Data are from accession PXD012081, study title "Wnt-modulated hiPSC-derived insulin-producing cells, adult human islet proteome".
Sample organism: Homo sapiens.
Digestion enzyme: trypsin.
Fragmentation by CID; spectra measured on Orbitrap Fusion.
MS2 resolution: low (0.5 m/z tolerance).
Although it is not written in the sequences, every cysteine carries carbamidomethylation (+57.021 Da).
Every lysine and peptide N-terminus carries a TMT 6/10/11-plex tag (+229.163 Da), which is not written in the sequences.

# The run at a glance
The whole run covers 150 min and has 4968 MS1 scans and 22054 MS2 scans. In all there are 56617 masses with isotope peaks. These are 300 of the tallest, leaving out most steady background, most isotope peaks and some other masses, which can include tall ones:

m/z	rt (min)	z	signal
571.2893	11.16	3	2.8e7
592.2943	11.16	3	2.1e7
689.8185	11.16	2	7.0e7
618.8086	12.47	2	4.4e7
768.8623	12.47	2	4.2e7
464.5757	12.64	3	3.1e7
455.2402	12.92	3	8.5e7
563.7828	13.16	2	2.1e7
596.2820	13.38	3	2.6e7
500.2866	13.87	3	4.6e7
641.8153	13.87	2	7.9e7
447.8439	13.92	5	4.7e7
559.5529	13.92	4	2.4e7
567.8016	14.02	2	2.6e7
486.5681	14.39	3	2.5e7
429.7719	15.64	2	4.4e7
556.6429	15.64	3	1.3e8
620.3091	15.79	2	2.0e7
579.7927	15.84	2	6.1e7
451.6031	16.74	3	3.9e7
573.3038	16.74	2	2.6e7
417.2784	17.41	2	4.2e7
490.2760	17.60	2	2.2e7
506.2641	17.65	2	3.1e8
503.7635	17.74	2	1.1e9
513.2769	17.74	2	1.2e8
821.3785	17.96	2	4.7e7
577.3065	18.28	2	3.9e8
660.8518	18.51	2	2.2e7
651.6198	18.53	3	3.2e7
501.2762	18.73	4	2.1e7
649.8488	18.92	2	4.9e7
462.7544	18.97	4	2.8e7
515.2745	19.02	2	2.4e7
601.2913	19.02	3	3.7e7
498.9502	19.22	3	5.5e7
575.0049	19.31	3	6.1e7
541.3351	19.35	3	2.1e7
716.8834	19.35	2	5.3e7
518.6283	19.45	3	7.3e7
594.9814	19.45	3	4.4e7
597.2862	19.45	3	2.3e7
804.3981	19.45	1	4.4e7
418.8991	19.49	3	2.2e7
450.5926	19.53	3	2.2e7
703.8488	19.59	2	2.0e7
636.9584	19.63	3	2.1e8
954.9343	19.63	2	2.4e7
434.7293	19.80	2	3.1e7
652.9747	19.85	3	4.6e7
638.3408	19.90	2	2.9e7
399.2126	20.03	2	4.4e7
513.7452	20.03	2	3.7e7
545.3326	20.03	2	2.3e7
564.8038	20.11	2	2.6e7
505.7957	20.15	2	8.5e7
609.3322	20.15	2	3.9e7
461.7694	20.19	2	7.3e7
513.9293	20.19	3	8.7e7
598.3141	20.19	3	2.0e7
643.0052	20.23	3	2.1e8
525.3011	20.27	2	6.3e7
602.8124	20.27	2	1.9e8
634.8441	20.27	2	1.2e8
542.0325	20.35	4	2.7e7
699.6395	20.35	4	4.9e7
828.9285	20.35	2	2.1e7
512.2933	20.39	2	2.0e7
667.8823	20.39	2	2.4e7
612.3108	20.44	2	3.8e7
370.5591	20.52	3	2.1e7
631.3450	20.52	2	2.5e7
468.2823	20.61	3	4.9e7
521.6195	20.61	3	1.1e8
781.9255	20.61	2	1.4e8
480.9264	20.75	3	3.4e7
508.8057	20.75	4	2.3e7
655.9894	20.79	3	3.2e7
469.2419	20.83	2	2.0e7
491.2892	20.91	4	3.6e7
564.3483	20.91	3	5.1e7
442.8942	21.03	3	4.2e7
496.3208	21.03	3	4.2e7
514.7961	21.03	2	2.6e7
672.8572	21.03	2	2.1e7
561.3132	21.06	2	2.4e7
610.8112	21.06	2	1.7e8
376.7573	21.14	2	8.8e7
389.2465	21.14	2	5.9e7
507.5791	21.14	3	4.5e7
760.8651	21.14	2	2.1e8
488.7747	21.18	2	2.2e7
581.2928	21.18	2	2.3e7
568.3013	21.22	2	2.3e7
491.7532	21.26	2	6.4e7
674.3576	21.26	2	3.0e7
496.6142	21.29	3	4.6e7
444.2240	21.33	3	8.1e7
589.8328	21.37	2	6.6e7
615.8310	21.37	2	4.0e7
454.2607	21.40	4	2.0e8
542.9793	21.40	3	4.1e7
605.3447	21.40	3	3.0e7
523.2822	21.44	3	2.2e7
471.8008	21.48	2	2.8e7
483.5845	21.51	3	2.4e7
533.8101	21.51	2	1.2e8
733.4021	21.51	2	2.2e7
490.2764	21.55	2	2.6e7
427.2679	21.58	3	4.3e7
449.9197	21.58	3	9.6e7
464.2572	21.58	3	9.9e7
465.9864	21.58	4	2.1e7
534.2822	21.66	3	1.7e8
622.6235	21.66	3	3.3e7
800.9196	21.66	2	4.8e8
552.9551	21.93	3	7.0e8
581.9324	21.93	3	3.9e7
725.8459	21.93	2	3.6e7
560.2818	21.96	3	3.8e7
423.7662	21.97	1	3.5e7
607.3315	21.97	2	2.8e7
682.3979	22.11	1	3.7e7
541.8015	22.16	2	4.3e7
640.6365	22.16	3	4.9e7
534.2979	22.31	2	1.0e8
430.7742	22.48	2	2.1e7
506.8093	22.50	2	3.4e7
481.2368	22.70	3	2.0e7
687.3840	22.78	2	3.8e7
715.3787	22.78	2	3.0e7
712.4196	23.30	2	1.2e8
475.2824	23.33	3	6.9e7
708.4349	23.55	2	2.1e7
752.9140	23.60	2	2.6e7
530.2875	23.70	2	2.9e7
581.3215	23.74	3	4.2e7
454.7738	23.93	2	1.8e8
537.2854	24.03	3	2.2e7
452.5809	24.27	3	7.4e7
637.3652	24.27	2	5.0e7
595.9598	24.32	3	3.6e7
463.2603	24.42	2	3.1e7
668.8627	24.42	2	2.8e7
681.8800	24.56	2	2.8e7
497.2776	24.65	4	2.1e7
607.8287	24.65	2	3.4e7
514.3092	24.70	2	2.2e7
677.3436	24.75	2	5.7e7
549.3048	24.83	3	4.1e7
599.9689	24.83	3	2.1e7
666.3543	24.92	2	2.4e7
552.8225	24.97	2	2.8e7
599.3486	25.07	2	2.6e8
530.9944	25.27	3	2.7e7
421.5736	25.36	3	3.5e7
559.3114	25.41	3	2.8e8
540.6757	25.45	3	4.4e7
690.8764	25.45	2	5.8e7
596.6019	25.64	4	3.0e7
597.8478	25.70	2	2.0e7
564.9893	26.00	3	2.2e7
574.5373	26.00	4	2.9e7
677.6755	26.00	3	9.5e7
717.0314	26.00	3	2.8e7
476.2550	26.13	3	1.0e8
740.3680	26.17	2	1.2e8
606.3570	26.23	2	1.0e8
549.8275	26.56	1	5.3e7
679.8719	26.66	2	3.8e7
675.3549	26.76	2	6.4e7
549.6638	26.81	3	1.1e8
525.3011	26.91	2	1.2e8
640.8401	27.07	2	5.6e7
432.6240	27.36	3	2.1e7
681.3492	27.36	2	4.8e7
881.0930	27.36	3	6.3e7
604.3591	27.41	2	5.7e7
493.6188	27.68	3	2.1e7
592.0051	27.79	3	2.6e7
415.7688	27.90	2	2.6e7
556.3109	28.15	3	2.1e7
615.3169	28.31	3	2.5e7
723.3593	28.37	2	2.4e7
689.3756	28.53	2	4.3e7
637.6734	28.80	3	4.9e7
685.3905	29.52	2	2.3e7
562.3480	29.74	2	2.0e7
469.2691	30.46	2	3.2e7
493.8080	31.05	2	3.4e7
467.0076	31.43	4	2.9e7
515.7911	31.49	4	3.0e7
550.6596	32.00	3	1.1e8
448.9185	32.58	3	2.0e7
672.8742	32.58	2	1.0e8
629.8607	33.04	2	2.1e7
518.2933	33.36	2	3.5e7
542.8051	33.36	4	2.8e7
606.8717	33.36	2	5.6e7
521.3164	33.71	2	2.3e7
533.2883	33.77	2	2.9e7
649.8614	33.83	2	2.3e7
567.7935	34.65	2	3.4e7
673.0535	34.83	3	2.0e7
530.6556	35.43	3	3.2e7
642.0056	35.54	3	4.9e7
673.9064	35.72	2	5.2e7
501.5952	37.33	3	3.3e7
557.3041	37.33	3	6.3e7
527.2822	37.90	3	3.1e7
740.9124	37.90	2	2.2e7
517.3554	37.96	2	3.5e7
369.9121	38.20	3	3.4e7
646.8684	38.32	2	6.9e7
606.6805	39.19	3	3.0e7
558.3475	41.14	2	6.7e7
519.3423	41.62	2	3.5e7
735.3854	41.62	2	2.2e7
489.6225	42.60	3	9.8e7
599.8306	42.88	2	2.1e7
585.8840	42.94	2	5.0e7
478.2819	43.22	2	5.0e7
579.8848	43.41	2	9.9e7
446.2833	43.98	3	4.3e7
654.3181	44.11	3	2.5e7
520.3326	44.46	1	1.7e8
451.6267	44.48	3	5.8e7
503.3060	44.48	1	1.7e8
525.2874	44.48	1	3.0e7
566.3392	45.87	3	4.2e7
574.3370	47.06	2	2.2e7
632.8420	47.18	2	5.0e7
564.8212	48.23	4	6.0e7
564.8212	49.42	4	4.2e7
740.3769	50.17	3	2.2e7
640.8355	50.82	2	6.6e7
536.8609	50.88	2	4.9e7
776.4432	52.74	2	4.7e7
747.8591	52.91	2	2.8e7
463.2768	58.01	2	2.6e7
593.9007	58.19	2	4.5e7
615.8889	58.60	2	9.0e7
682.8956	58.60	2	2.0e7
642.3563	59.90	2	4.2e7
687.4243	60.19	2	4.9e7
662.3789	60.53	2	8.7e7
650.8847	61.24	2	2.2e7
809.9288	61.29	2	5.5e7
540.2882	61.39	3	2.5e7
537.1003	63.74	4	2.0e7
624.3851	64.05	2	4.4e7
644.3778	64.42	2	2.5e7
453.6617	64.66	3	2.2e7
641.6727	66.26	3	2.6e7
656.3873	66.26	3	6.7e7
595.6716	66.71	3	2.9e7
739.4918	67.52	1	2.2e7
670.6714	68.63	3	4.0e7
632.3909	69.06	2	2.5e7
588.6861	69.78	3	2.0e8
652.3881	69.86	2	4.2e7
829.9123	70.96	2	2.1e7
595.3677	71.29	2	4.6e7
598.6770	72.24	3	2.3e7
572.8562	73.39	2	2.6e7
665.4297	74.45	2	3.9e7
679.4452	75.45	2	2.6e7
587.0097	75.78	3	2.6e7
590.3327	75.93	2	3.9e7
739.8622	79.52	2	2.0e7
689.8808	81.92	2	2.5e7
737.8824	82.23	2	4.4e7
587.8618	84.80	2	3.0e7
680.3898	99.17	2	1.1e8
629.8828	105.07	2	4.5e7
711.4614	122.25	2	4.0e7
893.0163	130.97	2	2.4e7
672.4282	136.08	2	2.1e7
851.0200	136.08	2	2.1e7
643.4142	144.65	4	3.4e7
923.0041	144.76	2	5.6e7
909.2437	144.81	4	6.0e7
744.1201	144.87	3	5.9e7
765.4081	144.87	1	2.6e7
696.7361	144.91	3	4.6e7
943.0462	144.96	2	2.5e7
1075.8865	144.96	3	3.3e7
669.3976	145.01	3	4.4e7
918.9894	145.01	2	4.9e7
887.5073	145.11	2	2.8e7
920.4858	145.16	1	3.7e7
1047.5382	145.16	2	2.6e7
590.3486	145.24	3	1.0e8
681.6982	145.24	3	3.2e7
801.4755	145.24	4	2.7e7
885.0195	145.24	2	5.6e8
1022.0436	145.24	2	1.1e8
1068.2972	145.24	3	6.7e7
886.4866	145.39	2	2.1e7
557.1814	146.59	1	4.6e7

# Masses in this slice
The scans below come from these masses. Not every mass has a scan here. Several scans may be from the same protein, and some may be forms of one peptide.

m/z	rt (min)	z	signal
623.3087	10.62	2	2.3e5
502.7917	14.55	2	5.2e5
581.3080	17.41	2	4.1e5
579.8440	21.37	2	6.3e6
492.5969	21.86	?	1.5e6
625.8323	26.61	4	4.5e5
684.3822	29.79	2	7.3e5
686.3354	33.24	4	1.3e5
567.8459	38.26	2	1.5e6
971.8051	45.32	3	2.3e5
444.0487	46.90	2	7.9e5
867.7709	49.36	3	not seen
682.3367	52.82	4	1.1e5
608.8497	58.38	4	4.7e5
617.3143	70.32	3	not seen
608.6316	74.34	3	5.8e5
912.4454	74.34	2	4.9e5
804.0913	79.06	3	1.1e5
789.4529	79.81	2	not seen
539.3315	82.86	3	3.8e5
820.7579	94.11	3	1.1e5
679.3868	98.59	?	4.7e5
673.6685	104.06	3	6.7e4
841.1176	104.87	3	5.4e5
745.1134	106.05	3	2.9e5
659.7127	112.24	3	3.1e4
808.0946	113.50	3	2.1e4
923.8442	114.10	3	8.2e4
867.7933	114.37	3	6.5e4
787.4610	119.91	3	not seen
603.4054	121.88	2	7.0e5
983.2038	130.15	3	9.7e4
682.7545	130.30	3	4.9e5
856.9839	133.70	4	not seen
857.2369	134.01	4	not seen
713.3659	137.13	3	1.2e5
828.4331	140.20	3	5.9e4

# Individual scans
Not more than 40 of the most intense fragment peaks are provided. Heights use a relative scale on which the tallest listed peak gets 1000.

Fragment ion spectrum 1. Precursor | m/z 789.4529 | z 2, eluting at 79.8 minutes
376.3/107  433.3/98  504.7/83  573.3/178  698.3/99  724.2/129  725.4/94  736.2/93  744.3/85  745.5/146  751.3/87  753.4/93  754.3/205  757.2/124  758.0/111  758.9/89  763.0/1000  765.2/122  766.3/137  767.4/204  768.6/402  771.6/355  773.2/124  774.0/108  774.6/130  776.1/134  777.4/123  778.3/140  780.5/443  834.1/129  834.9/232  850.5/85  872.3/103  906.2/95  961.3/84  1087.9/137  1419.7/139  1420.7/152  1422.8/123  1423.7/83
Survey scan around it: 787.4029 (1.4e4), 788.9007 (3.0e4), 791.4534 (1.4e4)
Putative peptide: TELVCELQK (prob. 0.90)
Protein: Polyamine-transporting ATPase 13A2 (ATP13A2, Q9NQ11)
What each peak is: 376.3 is y1; 573.3 is b3; 780.5 is precursor-H2O 2+; 961.3 is b6

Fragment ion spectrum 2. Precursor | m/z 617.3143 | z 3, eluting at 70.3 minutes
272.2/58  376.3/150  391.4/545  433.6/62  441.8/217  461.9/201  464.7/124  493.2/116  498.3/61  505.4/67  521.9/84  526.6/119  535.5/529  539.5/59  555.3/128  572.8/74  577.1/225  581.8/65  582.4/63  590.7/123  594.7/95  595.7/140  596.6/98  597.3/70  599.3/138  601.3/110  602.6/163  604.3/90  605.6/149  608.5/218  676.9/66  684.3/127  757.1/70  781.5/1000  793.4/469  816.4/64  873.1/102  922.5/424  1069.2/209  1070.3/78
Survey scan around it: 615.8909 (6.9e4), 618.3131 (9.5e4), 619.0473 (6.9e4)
Putative peptide: AYLSSGGGFPEGPEPR (prob. 0.99)
Protein: Splicing regulator ARVCF (ARVCF, O00192)
What each peak is: 272.2 is y2; 376.3 is b5 2+; 391.4 is y7 2+; 461.9 is b8 2+; 464.7 is y8 2+; 493.2 is y9 2+; 498.3 is y4; 521.9 is y10 2+; 535.5 is b9 2+; 555.3 is y5; 577.1 is b3; 676.9 is b12 2+; 684.3 is y6; 781.5 is y7; 922.5 is b8

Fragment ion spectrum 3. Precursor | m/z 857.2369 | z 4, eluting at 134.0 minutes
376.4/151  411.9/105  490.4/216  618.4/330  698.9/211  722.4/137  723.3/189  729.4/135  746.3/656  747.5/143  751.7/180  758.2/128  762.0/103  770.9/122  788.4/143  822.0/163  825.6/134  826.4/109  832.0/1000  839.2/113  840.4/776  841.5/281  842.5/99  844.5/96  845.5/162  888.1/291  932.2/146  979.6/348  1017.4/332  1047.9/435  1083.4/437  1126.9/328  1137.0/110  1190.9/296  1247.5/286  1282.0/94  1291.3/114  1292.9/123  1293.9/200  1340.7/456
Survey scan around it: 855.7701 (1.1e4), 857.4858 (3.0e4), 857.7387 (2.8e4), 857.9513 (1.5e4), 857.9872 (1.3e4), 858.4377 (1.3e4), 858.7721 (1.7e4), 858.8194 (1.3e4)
Putative peptide: TVLPTVPESPEEEVKASQLSVQQNK isolated at M+1 (prob. 0.95)
Protein: Zinc finger CCCH domain-containing protein 11A (ZC3H11A, O75152)
What each peak is: 376.4 is y1; 490.4 is y2; 618.4 is y3; 723.3 is b5-H2O; 729.4 is y4-NH3; 746.3 is y4; 747.5 is y4 isotope; 758.2 is y16 3+; 840.4 is b6; 841.5 is b6 isotope; 845.5 is y5; 1047.9 is b15 2+; 1083.4 is b16 2+; 1126.9 is b17 2+; 1137.0 is y16 2+; 1190.9 is b18 2+; 1247.5 is b19 2+; 1282.0 is b20-H2O 2+; 1340.7 is b21 2+

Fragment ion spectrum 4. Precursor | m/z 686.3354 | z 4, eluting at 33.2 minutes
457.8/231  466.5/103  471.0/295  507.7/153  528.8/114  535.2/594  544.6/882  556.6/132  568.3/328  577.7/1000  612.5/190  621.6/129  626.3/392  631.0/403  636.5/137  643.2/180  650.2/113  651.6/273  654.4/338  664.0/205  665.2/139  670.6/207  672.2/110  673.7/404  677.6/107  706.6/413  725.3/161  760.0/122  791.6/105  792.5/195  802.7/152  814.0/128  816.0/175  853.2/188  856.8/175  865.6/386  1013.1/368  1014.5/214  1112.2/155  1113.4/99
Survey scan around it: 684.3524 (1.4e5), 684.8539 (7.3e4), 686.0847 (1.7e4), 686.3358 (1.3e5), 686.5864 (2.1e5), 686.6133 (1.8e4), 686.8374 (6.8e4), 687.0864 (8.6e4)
Putative peptide: DTHKPGEM(ox)PYVCQVCQYR (prob. 0.99)
Protein: Pogo transposable element with ZNF domain (POGZ, Q7Z3K3)
What each peak is: 544.6 is b10 3+; 556.6 is y8 2+; 612.5 is b7 2+; 626.3 is y4; 706.6 is b14 3+; 725.3 is y5; 816.0 is b10 2+ or y12-H2O 2+; 853.2 is y6 or y13 2+; 865.6 is b11 2+; 1013.1 is y7; 1112.2 is y8; 1113.4 is y8 isotope

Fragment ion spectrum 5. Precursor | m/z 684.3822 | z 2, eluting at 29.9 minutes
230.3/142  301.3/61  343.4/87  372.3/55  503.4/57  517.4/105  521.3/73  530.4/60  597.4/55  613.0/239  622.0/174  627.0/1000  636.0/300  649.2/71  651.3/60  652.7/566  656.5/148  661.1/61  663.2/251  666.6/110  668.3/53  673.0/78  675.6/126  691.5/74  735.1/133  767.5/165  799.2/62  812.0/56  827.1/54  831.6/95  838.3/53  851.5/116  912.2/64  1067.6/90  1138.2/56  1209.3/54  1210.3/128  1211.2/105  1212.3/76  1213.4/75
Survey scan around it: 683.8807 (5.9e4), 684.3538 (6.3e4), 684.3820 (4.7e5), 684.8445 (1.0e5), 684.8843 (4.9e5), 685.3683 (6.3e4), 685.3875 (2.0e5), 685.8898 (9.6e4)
Putative peptide: ASESSFGKP (prob. 0.98)
Protein: Lysine-specific demethylase 3A (KDM3A, Q9Y4C1)
What each peak is: 301.3 is b1; 517.4 is b3; 530.4 is y3; 627.0 is b8 2+; 675.6 is precursor-H2O 2+; 691.5 is b5; 851.5 is y6; 1067.6 is y8

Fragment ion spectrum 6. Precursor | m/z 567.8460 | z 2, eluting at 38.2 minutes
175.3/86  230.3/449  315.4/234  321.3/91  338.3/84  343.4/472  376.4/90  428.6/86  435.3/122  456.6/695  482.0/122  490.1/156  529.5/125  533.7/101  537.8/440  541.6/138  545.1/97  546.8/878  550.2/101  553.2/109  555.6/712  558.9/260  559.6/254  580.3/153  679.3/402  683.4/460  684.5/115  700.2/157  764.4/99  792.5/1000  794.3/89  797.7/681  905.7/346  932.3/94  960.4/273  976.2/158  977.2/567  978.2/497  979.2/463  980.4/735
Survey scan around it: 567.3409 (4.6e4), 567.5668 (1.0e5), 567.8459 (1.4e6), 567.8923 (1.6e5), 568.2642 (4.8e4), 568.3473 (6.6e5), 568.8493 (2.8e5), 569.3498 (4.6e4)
Putative peptide: LLVQNYR (prob. 0.99)
Protein: Carbonic anhydrase 14 (CA14, Q9ULX7)
What each peak is: 175.3 is y1; 315.4 is a1; 321.3 is y2-NH3; 338.3 is y2; 343.4 is b1; 428.6 is a2; 435.3 is y3-NH3; 456.6 is b2; 555.6 is b3; 558.9 is precursor-H2O 2+; 580.3 is y4; 679.3 is y5; 683.4 is b4; 684.5 is b4 isotope; 792.5 is y6; 797.7 is b5

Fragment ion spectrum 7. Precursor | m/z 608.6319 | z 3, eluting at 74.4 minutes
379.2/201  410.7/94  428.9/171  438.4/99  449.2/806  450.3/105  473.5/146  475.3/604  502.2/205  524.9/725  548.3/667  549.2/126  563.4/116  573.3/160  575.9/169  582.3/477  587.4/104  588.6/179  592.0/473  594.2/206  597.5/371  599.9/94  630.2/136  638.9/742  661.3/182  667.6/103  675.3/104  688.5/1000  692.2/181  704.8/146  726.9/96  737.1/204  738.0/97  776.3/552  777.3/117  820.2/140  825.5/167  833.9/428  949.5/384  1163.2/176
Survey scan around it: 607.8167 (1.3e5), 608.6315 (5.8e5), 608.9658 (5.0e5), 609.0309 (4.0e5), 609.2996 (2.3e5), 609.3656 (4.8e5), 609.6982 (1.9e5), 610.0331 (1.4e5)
Putative peptide: EFGEQEVDLVNCR (prob. 0.99)
Protein: Lysine-specific demethylase 3A (KDM3A, Q9Y4C1)
What each peak is: 438.4 is y7 2+; 449.2 is y3; 450.3 is y3 isotope; 475.3 is b6 2+; 524.9 is b7 2+; 548.3 is y4; 549.2 is y4 isotope; 563.4 is b3; 573.3 is b8-H2O 2+; 582.3 is b8 2+; 638.9 is b9 2+; 661.3 is y5; 688.5 is b10 2+; 692.2 is b4; 776.3 is y6; 777.3 is y6 isotope; 820.2 is b5; 825.5 is b12 2+; 949.5 is b6

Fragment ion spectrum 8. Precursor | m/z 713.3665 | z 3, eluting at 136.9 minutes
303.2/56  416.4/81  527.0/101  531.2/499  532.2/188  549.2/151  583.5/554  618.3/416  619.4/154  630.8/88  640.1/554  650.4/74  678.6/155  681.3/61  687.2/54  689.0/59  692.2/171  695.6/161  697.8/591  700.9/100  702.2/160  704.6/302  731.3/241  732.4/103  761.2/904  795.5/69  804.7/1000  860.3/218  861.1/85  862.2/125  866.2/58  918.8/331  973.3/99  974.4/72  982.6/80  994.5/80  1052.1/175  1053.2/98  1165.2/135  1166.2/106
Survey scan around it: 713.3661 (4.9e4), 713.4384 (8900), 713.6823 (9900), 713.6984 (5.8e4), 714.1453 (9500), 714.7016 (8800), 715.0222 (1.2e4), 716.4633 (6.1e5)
Putative peptide: DGFTSEGEILEISDIQR (prob. 0.99)
Protein: IgLON family member 5 (IGLON5, A6NGN9)
What each peak is: 303.2 is y2; 416.4 is y3; 527.0 is b8 2+; 531.2 is y4; 532.2 is y4 isotope; 549.2 is b3; 583.5 is b9 2+; 618.3 is y5; 619.4 is y5 isotope; 630.8 is b10-H2O 2+; 640.1 is b10 2+; 650.4 is b4; 704.6 is b11 2+; 731.3 is y6; 732.4 is y6 isotope; 761.2 is b12 2+; 804.7 is b13 2+; 860.3 is y7; 861.1 is y7 isotope; 862.2 is b14 2+; 866.2 is b6; 918.8 is b15 2+; 973.3 is y8 or b16-H2O 2+; 982.6 is b16 2+

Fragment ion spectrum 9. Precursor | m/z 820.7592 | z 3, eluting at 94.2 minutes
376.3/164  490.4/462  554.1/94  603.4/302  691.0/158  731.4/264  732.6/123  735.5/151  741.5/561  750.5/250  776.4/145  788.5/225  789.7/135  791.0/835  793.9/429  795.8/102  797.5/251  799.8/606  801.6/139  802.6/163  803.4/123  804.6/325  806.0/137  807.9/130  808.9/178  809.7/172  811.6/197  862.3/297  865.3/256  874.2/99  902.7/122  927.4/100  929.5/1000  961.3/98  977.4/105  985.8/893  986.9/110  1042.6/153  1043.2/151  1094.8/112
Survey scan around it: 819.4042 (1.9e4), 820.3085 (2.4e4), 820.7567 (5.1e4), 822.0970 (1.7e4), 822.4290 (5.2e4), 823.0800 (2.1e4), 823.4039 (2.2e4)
Putative peptide: GIHENETDSWTVMQINK (prob. 0.90)
Protein: Nucleolus and neural progenitor protein (NEPRO, Q6NW34)
What each peak is: 376.3 is y1; 490.4 is y2; 603.4 is y3; 691.0 is b10-H2O 2+; 731.4 is y4; 741.5 is b11-H2O 2+; 750.5 is b11 2+; 776.4 is y11 2+; 791.0 is b12-H2O 2+; 799.8 is b12 2+; 865.3 is b13 2+; 929.5 is b14 2+; 985.8 is b15 2+; 1043.2 is b16 2+

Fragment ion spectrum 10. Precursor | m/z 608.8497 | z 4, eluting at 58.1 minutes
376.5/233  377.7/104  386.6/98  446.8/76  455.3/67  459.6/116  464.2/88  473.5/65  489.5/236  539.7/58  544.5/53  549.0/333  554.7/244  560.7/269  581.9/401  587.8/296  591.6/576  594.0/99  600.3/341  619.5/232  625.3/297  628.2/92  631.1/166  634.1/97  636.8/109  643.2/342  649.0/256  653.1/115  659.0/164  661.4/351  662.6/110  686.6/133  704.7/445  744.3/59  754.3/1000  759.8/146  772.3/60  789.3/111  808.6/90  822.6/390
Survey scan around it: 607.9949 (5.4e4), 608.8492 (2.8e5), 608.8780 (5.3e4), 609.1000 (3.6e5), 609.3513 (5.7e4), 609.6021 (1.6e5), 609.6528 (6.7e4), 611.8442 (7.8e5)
Putative peptide: NDTKEDVFVHQTAIK (prob. 0.99)
Protein: Y-box-binding protein 1 (YBX1, P67809) (or a close relative)
What each peak is: 376.5 is y1; 459.6 is b4 2+ or b2; 464.2 is y6 2+; 489.5 is y2; 549.0 is b10 3+; 560.7 is y3; 591.6 is b11 3+; 625.3 is b12 3+ or y12 3+; 631.1 is b7 2+; 636.8 is y9 2+; 661.4 is y4; 704.7 is b8 2+; 754.3 is b9 2+; 822.6 is b10 2+

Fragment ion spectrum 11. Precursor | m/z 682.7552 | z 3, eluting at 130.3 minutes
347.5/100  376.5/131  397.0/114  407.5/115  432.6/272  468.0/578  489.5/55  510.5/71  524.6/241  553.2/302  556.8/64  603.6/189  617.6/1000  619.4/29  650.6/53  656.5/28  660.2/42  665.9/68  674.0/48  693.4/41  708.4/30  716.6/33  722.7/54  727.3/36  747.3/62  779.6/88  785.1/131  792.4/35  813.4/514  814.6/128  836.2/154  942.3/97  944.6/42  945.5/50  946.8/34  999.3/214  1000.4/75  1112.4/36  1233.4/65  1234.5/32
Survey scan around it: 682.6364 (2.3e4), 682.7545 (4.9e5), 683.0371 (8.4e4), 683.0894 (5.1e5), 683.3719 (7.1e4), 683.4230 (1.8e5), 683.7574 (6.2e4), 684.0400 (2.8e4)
Putative peptide: GIVGHVAALGEPLNIK (prob. 0.99)
Protein: cGMP-specific 3',5'-cyclic phosphodiesterase (PDE5A, O76074)
What each peak is: 347.5 is b5 2+; 376.5 is y1; 397.0 is b6 2+; 407.5 is y5 2+; 432.6 is b7 2+; 468.0 is b8 2+; 489.5 is y2; 524.6 is b9 2+; 553.2 is b10 2+; 556.8 is y8 2+; 603.6 is y3; 617.6 is b11 2+; 665.9 is b12 2+; 693.4 is b5; 716.6 is y4; 722.7 is b13 2+; 779.6 is b14 2+; 792.4 is b6; 813.4 is y5; 814.6 is y5 isotope; 836.2 is b15 2+; 999.3 is y7; 1000.4 is y7 isotope

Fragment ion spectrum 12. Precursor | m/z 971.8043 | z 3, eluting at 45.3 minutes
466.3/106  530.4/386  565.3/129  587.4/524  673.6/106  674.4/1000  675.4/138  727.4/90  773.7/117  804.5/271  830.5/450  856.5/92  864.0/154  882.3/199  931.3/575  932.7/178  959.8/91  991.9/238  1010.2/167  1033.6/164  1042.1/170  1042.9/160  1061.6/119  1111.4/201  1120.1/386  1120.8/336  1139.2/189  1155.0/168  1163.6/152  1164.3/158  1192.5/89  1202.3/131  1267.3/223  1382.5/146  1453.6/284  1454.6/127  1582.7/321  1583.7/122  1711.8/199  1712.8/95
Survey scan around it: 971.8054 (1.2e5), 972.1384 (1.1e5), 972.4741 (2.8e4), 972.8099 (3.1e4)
Putative peptide: TYASTEQEQDAEEN(deam)GVTGVSGPGK (prob. 0.95)
Protein: Multidrug resistance-associated protein 1 (ABCC1, P33527)
What each peak is: 466.3 is a2 or y8 2+; 530.4 is y3; 565.3 is b3; 587.4 is y4; 674.4 is y5; 675.4 is y5 isotope; 727.4 is b11 2+; 830.5 is y7; 856.5 is b13 2+; 882.3 is b6; 931.3 is y8; 991.9 is b16 2+; 1010.2 is b7; 1033.6 is b17-H2O 2+; 1111.4 is b19-H2O 2+ or a8; 1120.1 is b19 2+; 1155.0 is b20-H2O 2+; 1164.3 is b20 2+; 1192.5 is b21 2+; 1382.5 is b10; 1453.6 is b11; 1454.6 is b11 isotope; 1582.7 is b12; 1583.7 is b12 isotope; 1711.8 is b13; 1712.8 is b13 isotope

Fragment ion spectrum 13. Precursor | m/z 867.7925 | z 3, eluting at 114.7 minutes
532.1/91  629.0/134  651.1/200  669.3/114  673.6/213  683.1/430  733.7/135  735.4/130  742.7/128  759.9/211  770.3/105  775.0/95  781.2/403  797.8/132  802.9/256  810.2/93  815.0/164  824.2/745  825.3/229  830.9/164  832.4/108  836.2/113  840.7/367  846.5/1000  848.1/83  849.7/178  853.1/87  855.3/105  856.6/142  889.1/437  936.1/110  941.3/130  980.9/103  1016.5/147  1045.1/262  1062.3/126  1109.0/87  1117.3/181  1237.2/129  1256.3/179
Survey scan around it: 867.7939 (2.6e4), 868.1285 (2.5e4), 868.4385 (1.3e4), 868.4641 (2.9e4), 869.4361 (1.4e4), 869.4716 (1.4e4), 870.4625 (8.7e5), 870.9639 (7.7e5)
Putative peptide: AM(ox)EGIFIKPSVEPSAGHDEL (prob. 0.90)
Protein: Stromal cell-derived factor 2-like protein 1 (SDF2L1, Q9HCN8)
What each peak is: 683.1 is b8 2+; 775.0 is b10 2+; 781.2 is b18 3+; 797.8 is y13 2+; 824.2 is b19 3+ or b11 2+; 889.1 is b12 2+; 980.9 is b14 2+; 1016.5 is b15 2+; 1045.1 is b16 2+

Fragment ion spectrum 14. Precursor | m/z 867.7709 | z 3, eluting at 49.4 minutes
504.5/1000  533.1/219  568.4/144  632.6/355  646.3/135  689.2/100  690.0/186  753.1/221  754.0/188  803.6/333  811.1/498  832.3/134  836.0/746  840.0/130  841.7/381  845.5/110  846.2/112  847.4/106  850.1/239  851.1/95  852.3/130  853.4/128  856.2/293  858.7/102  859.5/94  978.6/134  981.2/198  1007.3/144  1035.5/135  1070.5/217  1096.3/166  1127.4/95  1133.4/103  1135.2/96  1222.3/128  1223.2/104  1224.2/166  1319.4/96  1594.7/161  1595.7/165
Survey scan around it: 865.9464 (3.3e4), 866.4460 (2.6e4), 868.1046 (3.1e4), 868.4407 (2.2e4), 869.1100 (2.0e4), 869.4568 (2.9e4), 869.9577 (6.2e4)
Putative peptide: KSSMDGAQNQDDGYLALSSR (prob. 0.99)
Protein: Neuron navigator 2 (NAV2, Q8IVL1)
What each peak is: 504.5 is b5 2+; 533.1 is y5; 568.4 is b7 2+; 632.6 is b8 2+; 646.3 is y6 or a2; 689.2 is b9 2+; 753.1 is b10 2+; 811.1 is b11 2+; 846.2 is y16-H2O 2+; 978.6 is b14 2+; 981.2 is y9; 1007.3 is b5; 1070.5 is b16 2+; 1096.3 is y10; 1127.4 is b17 2+; 1224.2 is y11; 1594.7 is y15; 1595.7 is y15 isotope

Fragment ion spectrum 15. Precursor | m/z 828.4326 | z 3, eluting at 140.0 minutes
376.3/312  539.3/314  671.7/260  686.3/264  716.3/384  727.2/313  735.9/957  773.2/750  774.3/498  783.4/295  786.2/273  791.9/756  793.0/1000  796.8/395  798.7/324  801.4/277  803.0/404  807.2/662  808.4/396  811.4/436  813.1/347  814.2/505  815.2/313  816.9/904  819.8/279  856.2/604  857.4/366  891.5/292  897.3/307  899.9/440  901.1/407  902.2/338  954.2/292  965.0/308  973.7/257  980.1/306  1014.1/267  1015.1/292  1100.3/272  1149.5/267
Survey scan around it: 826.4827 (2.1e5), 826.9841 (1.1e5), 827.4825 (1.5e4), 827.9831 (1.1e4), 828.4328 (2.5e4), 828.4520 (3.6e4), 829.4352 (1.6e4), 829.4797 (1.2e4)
Putative peptide: QLANSLSGVQNQLQSFNSYR (prob. 0.90)
Protein: Spectrin beta chain, non-erythrocytic 2 (SPTBN2, O15020)
What each peak is: 671.7 is b11 2+; 686.3 is y5; 735.9 is b12 2+; 773.2 is y6; 783.4 is b13-NH3 2+ or b13-H2O 2+; 791.9 is b13 2+; 814.2 is y14 2+; 856.2 is b6 or b14 2+; 899.9 is b15 2+; 1014.1 is y8

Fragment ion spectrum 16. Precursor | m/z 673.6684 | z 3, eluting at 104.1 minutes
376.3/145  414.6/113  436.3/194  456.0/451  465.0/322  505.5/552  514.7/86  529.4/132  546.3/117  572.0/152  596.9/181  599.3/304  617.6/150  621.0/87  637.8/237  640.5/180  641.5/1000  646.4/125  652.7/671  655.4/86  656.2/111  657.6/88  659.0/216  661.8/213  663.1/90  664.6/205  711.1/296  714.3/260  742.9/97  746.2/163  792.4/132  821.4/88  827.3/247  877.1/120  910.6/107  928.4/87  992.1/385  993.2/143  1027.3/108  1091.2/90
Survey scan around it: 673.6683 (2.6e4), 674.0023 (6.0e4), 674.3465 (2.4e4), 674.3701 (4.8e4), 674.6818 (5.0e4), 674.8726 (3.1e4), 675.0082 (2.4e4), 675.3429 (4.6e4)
Putative peptide: TVVGQITVDMM(ox)YGGM(ox)R (prob. 0.90); TVVGQITVDM(ox)MYGGM(ox)R (prob. 0.05)
Localization is not certain.
Protein: Citrate synthase, mitochondrial (CS, O75390)
What each peak is for the leading candidate: 436.3 is y4; 465.0 is b7 2+; 505.5 is b8-H2O 2+; 514.7 is b8 2+; 529.4 is b3; 546.3 is y9 2+; 572.0 is b9 2+; 596.9 is y10 2+; 599.3 is y5; 637.8 is b10 2+; 711.1 is b11 2+; 714.3 is b5; 746.2 is y6; 792.4 is b12 2+; 827.3 is b6; 877.1 is y7; 910.6 is b7-H2O; 928.4 is b7; 992.1 is y8; 993.2 is y8 isotope; 1091.2 is y9

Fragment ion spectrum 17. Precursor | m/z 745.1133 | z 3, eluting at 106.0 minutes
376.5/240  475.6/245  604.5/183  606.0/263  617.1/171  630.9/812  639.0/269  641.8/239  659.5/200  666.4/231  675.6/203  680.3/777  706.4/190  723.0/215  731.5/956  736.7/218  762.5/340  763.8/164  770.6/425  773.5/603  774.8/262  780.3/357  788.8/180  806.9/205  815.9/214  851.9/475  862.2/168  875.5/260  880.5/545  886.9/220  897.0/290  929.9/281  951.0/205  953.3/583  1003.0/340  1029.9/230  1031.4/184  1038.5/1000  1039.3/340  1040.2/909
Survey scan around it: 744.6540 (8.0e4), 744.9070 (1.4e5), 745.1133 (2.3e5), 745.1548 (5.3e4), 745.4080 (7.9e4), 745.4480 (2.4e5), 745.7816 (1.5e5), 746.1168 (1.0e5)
Putative peptide: VLSEDKEVLSAEVK (prob. 0.99)
Protein: GRIP and coiled-coil domain-containing protein 2 (GCC2, Q8IWJ2)
What each peak is: 376.5 is y1; 475.6 is y2; 604.5 is y3; 675.6 is y4; 680.3 is b8 2+; 736.7 is b9 2+; 762.5 is y5; 773.5 is b5; 780.3 is b10 2+; 788.8 is y10 2+; 815.9 is b11 2+; 875.5 is y6; 897.0 is y12 2+; 929.9 is b13 2+; 953.3 is y13 2+

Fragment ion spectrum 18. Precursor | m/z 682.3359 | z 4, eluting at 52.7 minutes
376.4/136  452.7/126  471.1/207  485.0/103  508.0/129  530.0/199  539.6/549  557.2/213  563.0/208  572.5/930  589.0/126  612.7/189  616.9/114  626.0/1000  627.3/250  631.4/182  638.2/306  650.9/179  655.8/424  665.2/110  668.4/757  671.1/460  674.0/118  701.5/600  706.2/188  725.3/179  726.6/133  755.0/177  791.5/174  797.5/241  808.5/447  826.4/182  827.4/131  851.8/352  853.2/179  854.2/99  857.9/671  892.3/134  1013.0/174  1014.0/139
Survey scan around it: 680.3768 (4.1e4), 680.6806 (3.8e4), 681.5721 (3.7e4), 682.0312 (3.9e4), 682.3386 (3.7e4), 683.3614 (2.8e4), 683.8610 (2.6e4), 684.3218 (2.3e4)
Against scan 4, this peptide measures about 16.00 Da lighter. Shared peaks include scan 4's y4, y5 and y7. Shifted by that mass, divided by the ion's charge: scan 4's b11 2+ to 857.9.
Putative peptide: DTHKPGEMPYVCQVCQYR (prob. 0.99)
Protein: Pogo transposable element with ZNF domain (POGZ, Q7Z3K3)
What each peak is: 626.0 is y4; 638.2 is y9 2+; 725.3 is y5; 726.6 is b9 2+; 853.2 is y6; 854.2 is y6 isotope; 857.9 is b11 2+; 1013.0 is y7; 1014.0 is y7 isotope

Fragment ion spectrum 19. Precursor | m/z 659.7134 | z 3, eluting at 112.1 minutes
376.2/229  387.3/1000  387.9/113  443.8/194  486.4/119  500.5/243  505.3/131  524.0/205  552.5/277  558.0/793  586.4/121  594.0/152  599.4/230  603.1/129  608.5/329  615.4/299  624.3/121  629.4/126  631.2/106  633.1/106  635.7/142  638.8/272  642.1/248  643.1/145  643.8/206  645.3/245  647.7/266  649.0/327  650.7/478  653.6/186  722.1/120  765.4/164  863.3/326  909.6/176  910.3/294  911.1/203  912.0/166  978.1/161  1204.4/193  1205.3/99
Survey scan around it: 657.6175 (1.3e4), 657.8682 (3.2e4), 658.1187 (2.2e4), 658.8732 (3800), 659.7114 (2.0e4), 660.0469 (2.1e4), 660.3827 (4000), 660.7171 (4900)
Putative peptide: KADLLDTINSCIR (prob. 0.99)
Protein: High affinity cAMP-specific and IBMX-insensitive 3',5'-cyclic phosphodiesterase 8A (PDE8A, O60658)
What each peak is: 387.3 is b3 2+; 443.8 is b4 2+; 558.0 is b6 2+; 599.4 is b7-H2O 2+; 603.1 is y10 2+; 608.5 is b7 2+; 649.0 is y5; 653.6 is precursor-H2O 3+; 722.1 is b9 2+; 765.4 is b10 2+; 863.3 is y7; 1204.4 is y10; 1205.3 is y10 isotope

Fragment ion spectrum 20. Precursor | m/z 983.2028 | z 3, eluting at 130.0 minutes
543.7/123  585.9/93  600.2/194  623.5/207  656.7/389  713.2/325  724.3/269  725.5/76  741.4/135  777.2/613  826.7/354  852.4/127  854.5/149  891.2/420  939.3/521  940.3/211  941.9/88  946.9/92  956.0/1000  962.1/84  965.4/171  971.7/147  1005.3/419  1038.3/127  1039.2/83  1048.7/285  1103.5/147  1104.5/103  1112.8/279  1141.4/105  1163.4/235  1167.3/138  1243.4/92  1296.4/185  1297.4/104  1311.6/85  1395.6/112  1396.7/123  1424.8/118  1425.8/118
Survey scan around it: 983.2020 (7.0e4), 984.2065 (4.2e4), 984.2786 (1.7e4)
Putative peptide: TRLENQNLLIQVEEVSQTCSK (prob. 0.99)
Protein: GRIP and coiled-coil domain-containing protein 2 (GCC2, Q8IWJ2)
What each peak is: 600.2 is b3; 656.7 is b9 2+; 713.2 is b10 2+; 724.3 is y4; 725.5 is y4 isotope; 777.2 is b11 2+; 826.7 is b12 2+; 852.4 is y5; 891.2 is b13 2+; 939.3 is y6; 940.3 is y6 isotope; 956.0 is b14 2+; 1005.3 is b15 2+; 1038.3 is y7; 1039.2 is y7 isotope; 1048.7 is b16 2+; 1103.5 is b17-H2O 2+; 1112.8 is b17 2+; 1163.4 is b18 2+; 1167.3 is y8; 1243.4 is b19 2+; 1296.4 is y9; 1297.4 is y9 isotope; 1311.6 is b9; 1395.6 is y10; 1424.8 is b10; 1425.8 is b10 isotope

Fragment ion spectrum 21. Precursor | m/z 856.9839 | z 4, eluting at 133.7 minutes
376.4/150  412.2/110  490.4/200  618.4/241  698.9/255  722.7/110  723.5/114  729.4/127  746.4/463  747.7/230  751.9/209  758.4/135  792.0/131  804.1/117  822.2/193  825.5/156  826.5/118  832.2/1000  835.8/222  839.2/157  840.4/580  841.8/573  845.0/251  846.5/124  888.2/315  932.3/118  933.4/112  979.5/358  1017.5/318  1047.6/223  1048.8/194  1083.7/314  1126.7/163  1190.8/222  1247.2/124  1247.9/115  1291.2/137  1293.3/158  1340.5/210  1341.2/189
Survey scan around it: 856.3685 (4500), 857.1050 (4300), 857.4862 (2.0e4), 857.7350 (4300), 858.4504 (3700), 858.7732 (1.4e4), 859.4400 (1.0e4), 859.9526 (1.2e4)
Putative peptide: TVLPTVPESPEEEVKASQLSVQQNK (prob. 0.99)
Protein: Zinc finger CCCH domain-containing protein 11A (ZC3H11A, O75152)
What each peak is: 376.4 is y1; 412.2 is b2-H2O; 490.4 is y2; 618.4 is y3; 723.5 is b5-H2O; 729.4 is y4-NH3; 746.4 is y4; 758.4 is y16 3+; 840.4 is b6; 845.0 is y11 2+; 932.3 is y6; 1047.6 is b15 2+; 1126.7 is b17 2+; 1190.8 is b18 2+; 1247.2 is b19 2+; 1291.2 is b20 2+; 1293.3 is y19 2+; 1340.5 is b21 2+

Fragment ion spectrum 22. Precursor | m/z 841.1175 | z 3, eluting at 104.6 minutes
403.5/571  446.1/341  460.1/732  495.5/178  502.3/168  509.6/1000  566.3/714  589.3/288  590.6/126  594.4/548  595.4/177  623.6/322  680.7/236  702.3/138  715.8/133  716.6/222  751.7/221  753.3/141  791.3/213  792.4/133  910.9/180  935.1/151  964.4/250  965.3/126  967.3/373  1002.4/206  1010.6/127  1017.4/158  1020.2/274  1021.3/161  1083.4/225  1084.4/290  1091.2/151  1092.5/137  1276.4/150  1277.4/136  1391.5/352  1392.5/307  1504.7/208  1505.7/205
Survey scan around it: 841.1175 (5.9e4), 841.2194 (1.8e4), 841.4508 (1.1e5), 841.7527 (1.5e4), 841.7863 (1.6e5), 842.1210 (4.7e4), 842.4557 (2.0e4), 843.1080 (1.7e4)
Putative peptide: VAGHPNIVIN(deam)NAAGNFISPTER (prob. 0.75); VAGHPNIVINN(deam)AAGNFISPTER (prob. 0.15)
Localization is not certain.
Protein: 2,4-dienoyl-CoA reductase [(3E)-enoyl-CoA-producing], mitochondrial (DECR1, Q16698)
What each peak is for the leading candidate: 403.5 is b6 2+; 460.1 is b7 2+; 502.3 is y4; 509.6 is b8 2+; 566.3 is b9 2+; 589.3 is y5; 594.4 is b4; 595.4 is b4 isotope; 623.6 is b10 2+; 680.7 is b11 2+; 702.3 is y6; 715.8 is b12 2+; 751.7 is b13 2+; 753.3 is y14 2+; 910.9 is b16 2+; 964.4 is y18 2+; 967.3 is b17 2+; 1010.6 is b18 2+; 1391.5 is y13; 1392.5 is y13 isotope; 1504.7 is y14; 1505.7 is y14 isotope

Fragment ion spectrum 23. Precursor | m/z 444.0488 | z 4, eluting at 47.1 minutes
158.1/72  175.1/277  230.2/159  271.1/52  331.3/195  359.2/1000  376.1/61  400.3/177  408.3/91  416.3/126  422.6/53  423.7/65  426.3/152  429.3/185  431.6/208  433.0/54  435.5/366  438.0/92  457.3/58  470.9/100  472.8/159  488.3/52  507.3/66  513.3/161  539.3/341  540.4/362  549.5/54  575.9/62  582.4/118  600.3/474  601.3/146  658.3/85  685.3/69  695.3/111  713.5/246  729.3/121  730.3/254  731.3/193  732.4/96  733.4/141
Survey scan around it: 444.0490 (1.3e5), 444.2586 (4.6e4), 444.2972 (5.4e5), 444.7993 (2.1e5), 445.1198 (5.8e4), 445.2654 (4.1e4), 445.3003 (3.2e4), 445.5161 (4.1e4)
Putative peptide: no confident match

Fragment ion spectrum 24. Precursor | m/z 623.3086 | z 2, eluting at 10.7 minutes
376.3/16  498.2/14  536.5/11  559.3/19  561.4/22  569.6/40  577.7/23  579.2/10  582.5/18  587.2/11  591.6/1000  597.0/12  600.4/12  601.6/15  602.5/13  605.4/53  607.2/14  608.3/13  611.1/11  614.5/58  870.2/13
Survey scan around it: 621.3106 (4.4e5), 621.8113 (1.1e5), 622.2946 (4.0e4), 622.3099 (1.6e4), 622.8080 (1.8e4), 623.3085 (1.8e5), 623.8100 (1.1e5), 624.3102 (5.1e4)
Putative peptide: GM(ox)SSTFSQR (prob. 0.60)
Protein: U5 small nuclear ribonucleoprotein TSSC4 (TSSC4, Q9Y5U2), if the peptide is right
What each peak is: 614.5 is precursor-H2O 2+

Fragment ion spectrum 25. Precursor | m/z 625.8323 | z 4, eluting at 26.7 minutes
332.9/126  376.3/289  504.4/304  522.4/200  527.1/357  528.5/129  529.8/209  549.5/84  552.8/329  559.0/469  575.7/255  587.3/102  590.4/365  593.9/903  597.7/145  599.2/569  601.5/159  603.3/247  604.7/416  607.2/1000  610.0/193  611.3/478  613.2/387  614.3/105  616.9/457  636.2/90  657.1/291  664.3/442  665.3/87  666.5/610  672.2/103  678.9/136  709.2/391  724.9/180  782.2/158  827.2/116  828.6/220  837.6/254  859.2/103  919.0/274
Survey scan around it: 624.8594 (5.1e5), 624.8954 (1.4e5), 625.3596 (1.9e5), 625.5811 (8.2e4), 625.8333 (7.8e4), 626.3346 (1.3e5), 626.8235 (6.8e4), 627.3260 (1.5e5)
Putative peptide: IHSGAKPYNCSYCQK (prob. 0.99)
Protein: Zinc finger protein 384 (ZNF384, Q8TF68)
What each peak is: 332.9 is y3 2+; 376.3 is y1; 504.4 is y2; 527.1 is b6 2+; 529.8 is b10 3+; 559.0 is b11 3+; 575.7 is b7 2+; 613.2 is b12 3+; 657.1 is b8 2+; 664.3 is y3; 665.3 is y3 isotope; 666.5 is b13 3+; 709.2 is b14 3+; 724.9 is y9 2+; 828.6 is b11-H2O 2+; 837.6 is b11 2+; 919.0 is b12 2+

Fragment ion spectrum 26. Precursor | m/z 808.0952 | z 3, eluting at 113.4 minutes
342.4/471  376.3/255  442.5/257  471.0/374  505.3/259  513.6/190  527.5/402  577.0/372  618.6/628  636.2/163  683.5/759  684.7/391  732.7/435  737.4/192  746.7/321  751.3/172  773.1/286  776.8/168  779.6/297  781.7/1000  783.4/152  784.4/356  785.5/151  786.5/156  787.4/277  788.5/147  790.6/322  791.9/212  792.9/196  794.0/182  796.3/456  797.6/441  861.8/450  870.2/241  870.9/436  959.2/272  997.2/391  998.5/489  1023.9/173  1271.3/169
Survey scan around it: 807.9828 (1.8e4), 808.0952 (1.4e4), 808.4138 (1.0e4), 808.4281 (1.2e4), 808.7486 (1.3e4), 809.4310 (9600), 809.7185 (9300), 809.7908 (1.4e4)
Putative peptide: GNIDNNTPYAN(deam)SFTPPIK (prob. 0.30); GNIDNN(deam)TPYANSFTPPIK (prob. 0.15); GNIDN(deam)NTPYANSFTPPIK (prob. 0.15); GN(deam)IDNNTPYANSFTPPIK (prob. 0.15)
Localization is not certain.
Protein: EGF-like repeat and discoidin I-like domain-containing protein 3 (EDIL3, O43854), if the peptide is right
What each peak is for the leading candidate: 342.4 is y4 2+; 376.3 is y1; 636.2 is b10-H2O 2+; 683.5 is y4; 732.7 is y11 2+; 737.4 is b12-H2O 2+; 746.7 is b12 2+; 783.4 is y12 2+; 784.4 is y5; 785.5 is y5 isotope; 861.8 is b14-H2O 2+; 1023.9 is b17 2+

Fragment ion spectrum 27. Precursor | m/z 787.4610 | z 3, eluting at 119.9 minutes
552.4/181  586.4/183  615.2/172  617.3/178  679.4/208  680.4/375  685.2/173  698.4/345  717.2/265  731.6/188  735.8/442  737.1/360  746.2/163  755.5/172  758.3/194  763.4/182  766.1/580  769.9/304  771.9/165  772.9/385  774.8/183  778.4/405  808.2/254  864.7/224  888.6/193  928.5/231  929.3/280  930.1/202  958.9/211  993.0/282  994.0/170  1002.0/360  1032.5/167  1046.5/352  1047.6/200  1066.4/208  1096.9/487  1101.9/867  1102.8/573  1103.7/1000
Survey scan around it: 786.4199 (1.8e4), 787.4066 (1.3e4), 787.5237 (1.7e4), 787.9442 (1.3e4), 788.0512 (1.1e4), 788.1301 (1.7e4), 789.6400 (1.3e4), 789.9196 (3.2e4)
Putative peptide: EQVVNETVEKLEQK (prob. 0.99)
Protein: Next to BRCA1 gene 1 protein (NBR1, Q14596)
What each peak is: 552.4 is y5 2+; 586.4 is b3; 685.2 is b4; 717.2 is y8 2+; 808.2 is b10 2+; 864.7 is b11 2+; 928.5 is b6; 929.3 is b12 2+; 1002.0 is y13 2+; 1103.7 is y5

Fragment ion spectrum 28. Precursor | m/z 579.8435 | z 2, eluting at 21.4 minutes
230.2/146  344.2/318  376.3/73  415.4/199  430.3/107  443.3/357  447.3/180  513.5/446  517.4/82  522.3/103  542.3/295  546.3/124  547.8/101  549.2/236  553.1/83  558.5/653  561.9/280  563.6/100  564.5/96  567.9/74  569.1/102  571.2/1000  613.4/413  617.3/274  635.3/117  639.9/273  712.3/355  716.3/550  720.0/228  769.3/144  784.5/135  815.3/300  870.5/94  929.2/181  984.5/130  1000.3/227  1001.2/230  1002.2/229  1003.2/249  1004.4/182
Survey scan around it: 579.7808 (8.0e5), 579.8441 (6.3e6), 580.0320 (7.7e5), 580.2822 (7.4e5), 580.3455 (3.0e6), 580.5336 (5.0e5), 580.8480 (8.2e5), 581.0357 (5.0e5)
Putative peptide: NVVAVGTGGR (prob. 0.99)
Protein: Cytoplasmic 60S subunit biogenesis factor ZNF622 (ZNF622, Q969S3)
What each peak is: 344.2 is b1; 415.4 is a2; 443.3 is b2; 447.3 is y5; 542.3 is b3; 546.3 is y6; 571.2 is precursor-H2O 2+; 613.4 is b4; 617.3 is y7; 712.3 is b5; 716.3 is y8; 769.3 is b6; 815.3 is y9; 870.5 is b7; 984.5 is b9

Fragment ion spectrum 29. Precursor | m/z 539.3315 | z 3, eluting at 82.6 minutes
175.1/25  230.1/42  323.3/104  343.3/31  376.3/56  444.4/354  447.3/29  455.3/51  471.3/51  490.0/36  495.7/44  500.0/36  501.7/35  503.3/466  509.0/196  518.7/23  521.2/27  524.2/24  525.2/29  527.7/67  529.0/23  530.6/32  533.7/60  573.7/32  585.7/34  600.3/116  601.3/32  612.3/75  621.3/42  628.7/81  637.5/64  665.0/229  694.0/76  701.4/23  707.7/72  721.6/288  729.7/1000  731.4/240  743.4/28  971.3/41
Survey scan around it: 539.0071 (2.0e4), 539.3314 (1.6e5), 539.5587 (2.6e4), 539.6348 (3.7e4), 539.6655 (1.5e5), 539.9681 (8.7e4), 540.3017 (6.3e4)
Putative peptide: LQEELEKLR (prob. 0.50); LQEEIEKIR (prob. 0.50)
These differ only by I and L, which have the same mass.
Protein: GRIP and coiled-coil domain-containing protein 2 (GCC2, Q8IWJ2) (or a close relative)
What each peak is for the leading candidate: 175.1 is y1; 323.3 is y3 2+; 343.3 is b1; 444.4 is y5 2+; 471.3 is b2; 509.0 is y6 2+; 600.3 is b3; 601.3 is b3 isotope; 628.7 is y8-H2O 2+ or y8-NH3 2+; 637.5 is y8 2+; 665.0 is b7 2+; 721.6 is b8 2+

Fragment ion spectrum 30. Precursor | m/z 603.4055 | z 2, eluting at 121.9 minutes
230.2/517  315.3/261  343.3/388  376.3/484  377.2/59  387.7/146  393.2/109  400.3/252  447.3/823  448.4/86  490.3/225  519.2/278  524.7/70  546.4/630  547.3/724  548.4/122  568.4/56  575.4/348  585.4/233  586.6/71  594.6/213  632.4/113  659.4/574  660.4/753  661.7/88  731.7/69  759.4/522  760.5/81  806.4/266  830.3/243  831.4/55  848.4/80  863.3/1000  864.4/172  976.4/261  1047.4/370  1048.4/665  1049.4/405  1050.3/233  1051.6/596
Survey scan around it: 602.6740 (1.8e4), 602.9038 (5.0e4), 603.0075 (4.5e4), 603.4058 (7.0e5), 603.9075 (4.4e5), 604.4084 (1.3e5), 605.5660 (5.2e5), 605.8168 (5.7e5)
Putative peptide: LGFLVAK (prob. 0.99)
Protein: Alpha-aminoadipic semialdehyde synthase, mitochondrial (AASS, Q9UDR5) (or a close relative)
What each peak is: 315.3 is a1; 343.3 is b1; 376.3 is y1; 377.2 is y1 isotope; 400.3 is b2; 447.3 is y2; 448.4 is y2 isotope; 519.2 is a3; 546.4 is y3; 547.3 is b3; 548.4 is b3 isotope; 594.6 is precursor-H2O 2+; 632.4 is a4; 659.4 is y4; 660.4 is b4; 731.7 is a5; 759.4 is b5; 760.5 is b5 isotope; 806.4 is y5; 830.3 is b6; 831.4 is b6 isotope; 863.3 is y6; 864.4 is y6 isotope

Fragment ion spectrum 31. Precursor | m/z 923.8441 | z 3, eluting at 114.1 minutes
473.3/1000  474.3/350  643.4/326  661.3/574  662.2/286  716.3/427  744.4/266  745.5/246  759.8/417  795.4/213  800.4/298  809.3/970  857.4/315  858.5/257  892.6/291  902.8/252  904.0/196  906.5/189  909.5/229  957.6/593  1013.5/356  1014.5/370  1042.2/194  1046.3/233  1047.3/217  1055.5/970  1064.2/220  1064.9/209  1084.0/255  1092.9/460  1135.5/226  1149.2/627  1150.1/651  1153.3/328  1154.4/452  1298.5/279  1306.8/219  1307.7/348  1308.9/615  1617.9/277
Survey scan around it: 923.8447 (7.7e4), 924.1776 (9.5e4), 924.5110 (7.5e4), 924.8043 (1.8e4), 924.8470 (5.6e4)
Putative peptide: TNTDQENRLESVPQALTGLPK (prob. 0.90)
Protein: Lysine-specific demethylase 3A (KDM3A, Q9Y4C1)
What each peak is: 473.3 is y2; 474.3 is y2 isotope; 643.4 is y4; 661.3 is b4; 662.2 is b4 isotope; 716.3 is b10 2+; 744.4 is y5; 759.8 is b11 2+; 800.4 is b12-NH3 2+ or b12-H2O 2+; 809.3 is b12 2+; 857.4 is y6 or b13 2+; 1013.5 is b16 2+; 1014.5 is b7-H2O; 1046.3 is y17-H2O 2+; 1064.2 is b17 2+; 1084.0 is b18-NH3 2+ or b18-H2O 2+; 1092.9 is b18 2+; 1135.5 is y9-H2O; 1149.2 is b19 2+

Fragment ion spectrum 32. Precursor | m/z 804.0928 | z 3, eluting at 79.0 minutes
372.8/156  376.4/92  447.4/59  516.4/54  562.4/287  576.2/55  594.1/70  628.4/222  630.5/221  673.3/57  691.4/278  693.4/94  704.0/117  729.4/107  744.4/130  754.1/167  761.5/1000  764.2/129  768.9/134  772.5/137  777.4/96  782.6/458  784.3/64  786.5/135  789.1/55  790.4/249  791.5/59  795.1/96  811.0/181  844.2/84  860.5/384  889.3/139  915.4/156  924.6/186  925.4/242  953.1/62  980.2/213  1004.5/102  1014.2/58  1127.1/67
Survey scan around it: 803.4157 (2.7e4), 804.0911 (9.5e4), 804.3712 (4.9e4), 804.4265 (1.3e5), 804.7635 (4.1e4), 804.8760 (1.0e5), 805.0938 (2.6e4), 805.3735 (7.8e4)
Putative peptide: RSVGDGETVEFDVVEGEK (prob. 0.90)
Protein: Y-box-binding protein 1 (YBX1, P67809) (or a close relative)
What each peak is: 372.8 is b5 2+; 516.4 is b8 2+; 562.4 is y3; 576.2 is y8 2+; 630.5 is b10 2+; 673.3 is y4-H2O; 691.4 is y4; 704.0 is b11 2+; 744.4 is b5; 761.5 is b12 2+; 772.5 is y5-H2O; 784.3 is b6-NH3; 790.4 is y5; 791.5 is y5 isotope; 811.0 is b13 2+; 860.5 is b14 2+; 925.4 is b15 2+; 1004.5 is y7

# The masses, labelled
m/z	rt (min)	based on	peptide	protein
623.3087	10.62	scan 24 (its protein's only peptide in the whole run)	GM(ox)SSTFSQR (uncertain)	TSSC4, if the peptide is right (rests on one peptide)
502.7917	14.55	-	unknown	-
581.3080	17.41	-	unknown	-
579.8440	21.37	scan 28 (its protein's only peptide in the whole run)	NVVAVGTGGR	ZNF622 (rests on one peptide)
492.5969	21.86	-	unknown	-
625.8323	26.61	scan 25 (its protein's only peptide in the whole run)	IHSGAKPYNCSYCQK	ZNF384 (rests on one peptide)
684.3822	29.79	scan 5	ASESSFGKP	KDM3A
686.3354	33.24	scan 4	DTHKPGEM(ox)PYVCQVCQYR	POGZ
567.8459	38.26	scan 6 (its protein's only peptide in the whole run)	LLVQNYR	CA14 (rests on one peptide)
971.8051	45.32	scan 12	TYASTEQEQDAEEN(deam)GVTGVSGPGK	ABCC1
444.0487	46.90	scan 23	unknown	-
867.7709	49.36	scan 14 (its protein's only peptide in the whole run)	KSSMDGAQNQDDGYLALSSR	NAV2 (rests on one peptide)
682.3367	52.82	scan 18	DTHKPGEMPYVCQVCQYR	POGZ
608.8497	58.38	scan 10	NDTKEDVFVHQTAIK	YBX1 (or a close relative)
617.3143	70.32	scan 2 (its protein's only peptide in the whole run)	AYLSSGGGFPEGPEPR	ARVCF (rests on one peptide)
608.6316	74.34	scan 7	EFGEQEVDLVNCR	KDM3A
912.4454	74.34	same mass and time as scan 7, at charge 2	EFGEQEVDLVNCR	KDM3A
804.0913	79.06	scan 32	RSVGDGETVEFDVVEGEK	YBX1 (or a close relative)
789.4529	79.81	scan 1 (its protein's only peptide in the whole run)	TELVCELQK	ATP13A2 (rests on one peptide)
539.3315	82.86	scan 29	LQEELEKLR (I or L uncertain)	GCC2 (or a close relative)
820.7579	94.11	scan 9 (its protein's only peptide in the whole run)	GIHENETDSWTVMQINK	NEPRO (rests on one peptide)
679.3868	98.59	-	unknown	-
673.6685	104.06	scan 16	TVVGQITVDMM(ox)YGGM(ox)R (site uncertain)	CS
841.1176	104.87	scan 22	VAGHPNIVIN(deam)NAAGNFISPTER (site uncertain)	DECR1
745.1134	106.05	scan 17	VLSEDKEVLSAEVK	GCC2
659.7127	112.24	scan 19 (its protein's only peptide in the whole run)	KADLLDTINSCIR	PDE8A (rests on one peptide)
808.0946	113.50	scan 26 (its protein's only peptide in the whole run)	GNIDNNTPYAN(deam)SFTPPIK (only a guess)	EDIL3, if the peptide is right (rests on one peptide)
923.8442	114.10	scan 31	TNTDQENRLESVPQALTGLPK	KDM3A
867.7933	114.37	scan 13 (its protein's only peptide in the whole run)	AM(ox)EGIFIKPSVEPSAGHDEL	SDF2L1 (rests on one peptide)
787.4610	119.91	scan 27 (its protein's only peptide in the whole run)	EQVVNETVEKLEQK	NBR1 (rests on one peptide)
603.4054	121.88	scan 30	LGFLVAK	AASS (or a close relative)
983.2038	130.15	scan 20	TRLENQNLLIQVEEVSQTCSK	GCC2
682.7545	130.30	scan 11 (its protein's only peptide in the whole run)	GIVGHVAALGEPLNIK	PDE5A (rests on one peptide)
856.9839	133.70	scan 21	TVLPTVPESPEEEVKASQLSVQQNK	ZC3H11A
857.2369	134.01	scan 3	TVLPTVPESPEEEVKASQLSVQQNK isolated at M+1	ZC3H11A
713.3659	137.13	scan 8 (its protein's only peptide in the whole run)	DGFTSEGEILEISDIQR	IGLON5 (rests on one peptide)
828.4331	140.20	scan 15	QLANSLSGVQNQLQSFNSYR	SPTBN2

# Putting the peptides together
- Scans 5, 7 and 31: 3 peptides of Lysine-specific demethylase 3A (KDM3A, Q9Y4C1). These scans cover residues 395-415, 998-1010 and 1313-1321 of its 1321 residues.
- Scans 10 and 32: 2 peptides of Y-box-binding protein 1 (YBX1, P67809). These scans cover residues 78-92 and 101-118 of its 324 residues. Each could also come from a close relative.
- Scans 17, 20 and 29: 3 peptides of GRIP and coiled-coil domain-containing protein 2 (GCC2, Q8IWJ2). These scans cover residues 183-191, 675-688 and 871-891 of its 1684 residues. 1 of the peptides could also come from a close relative.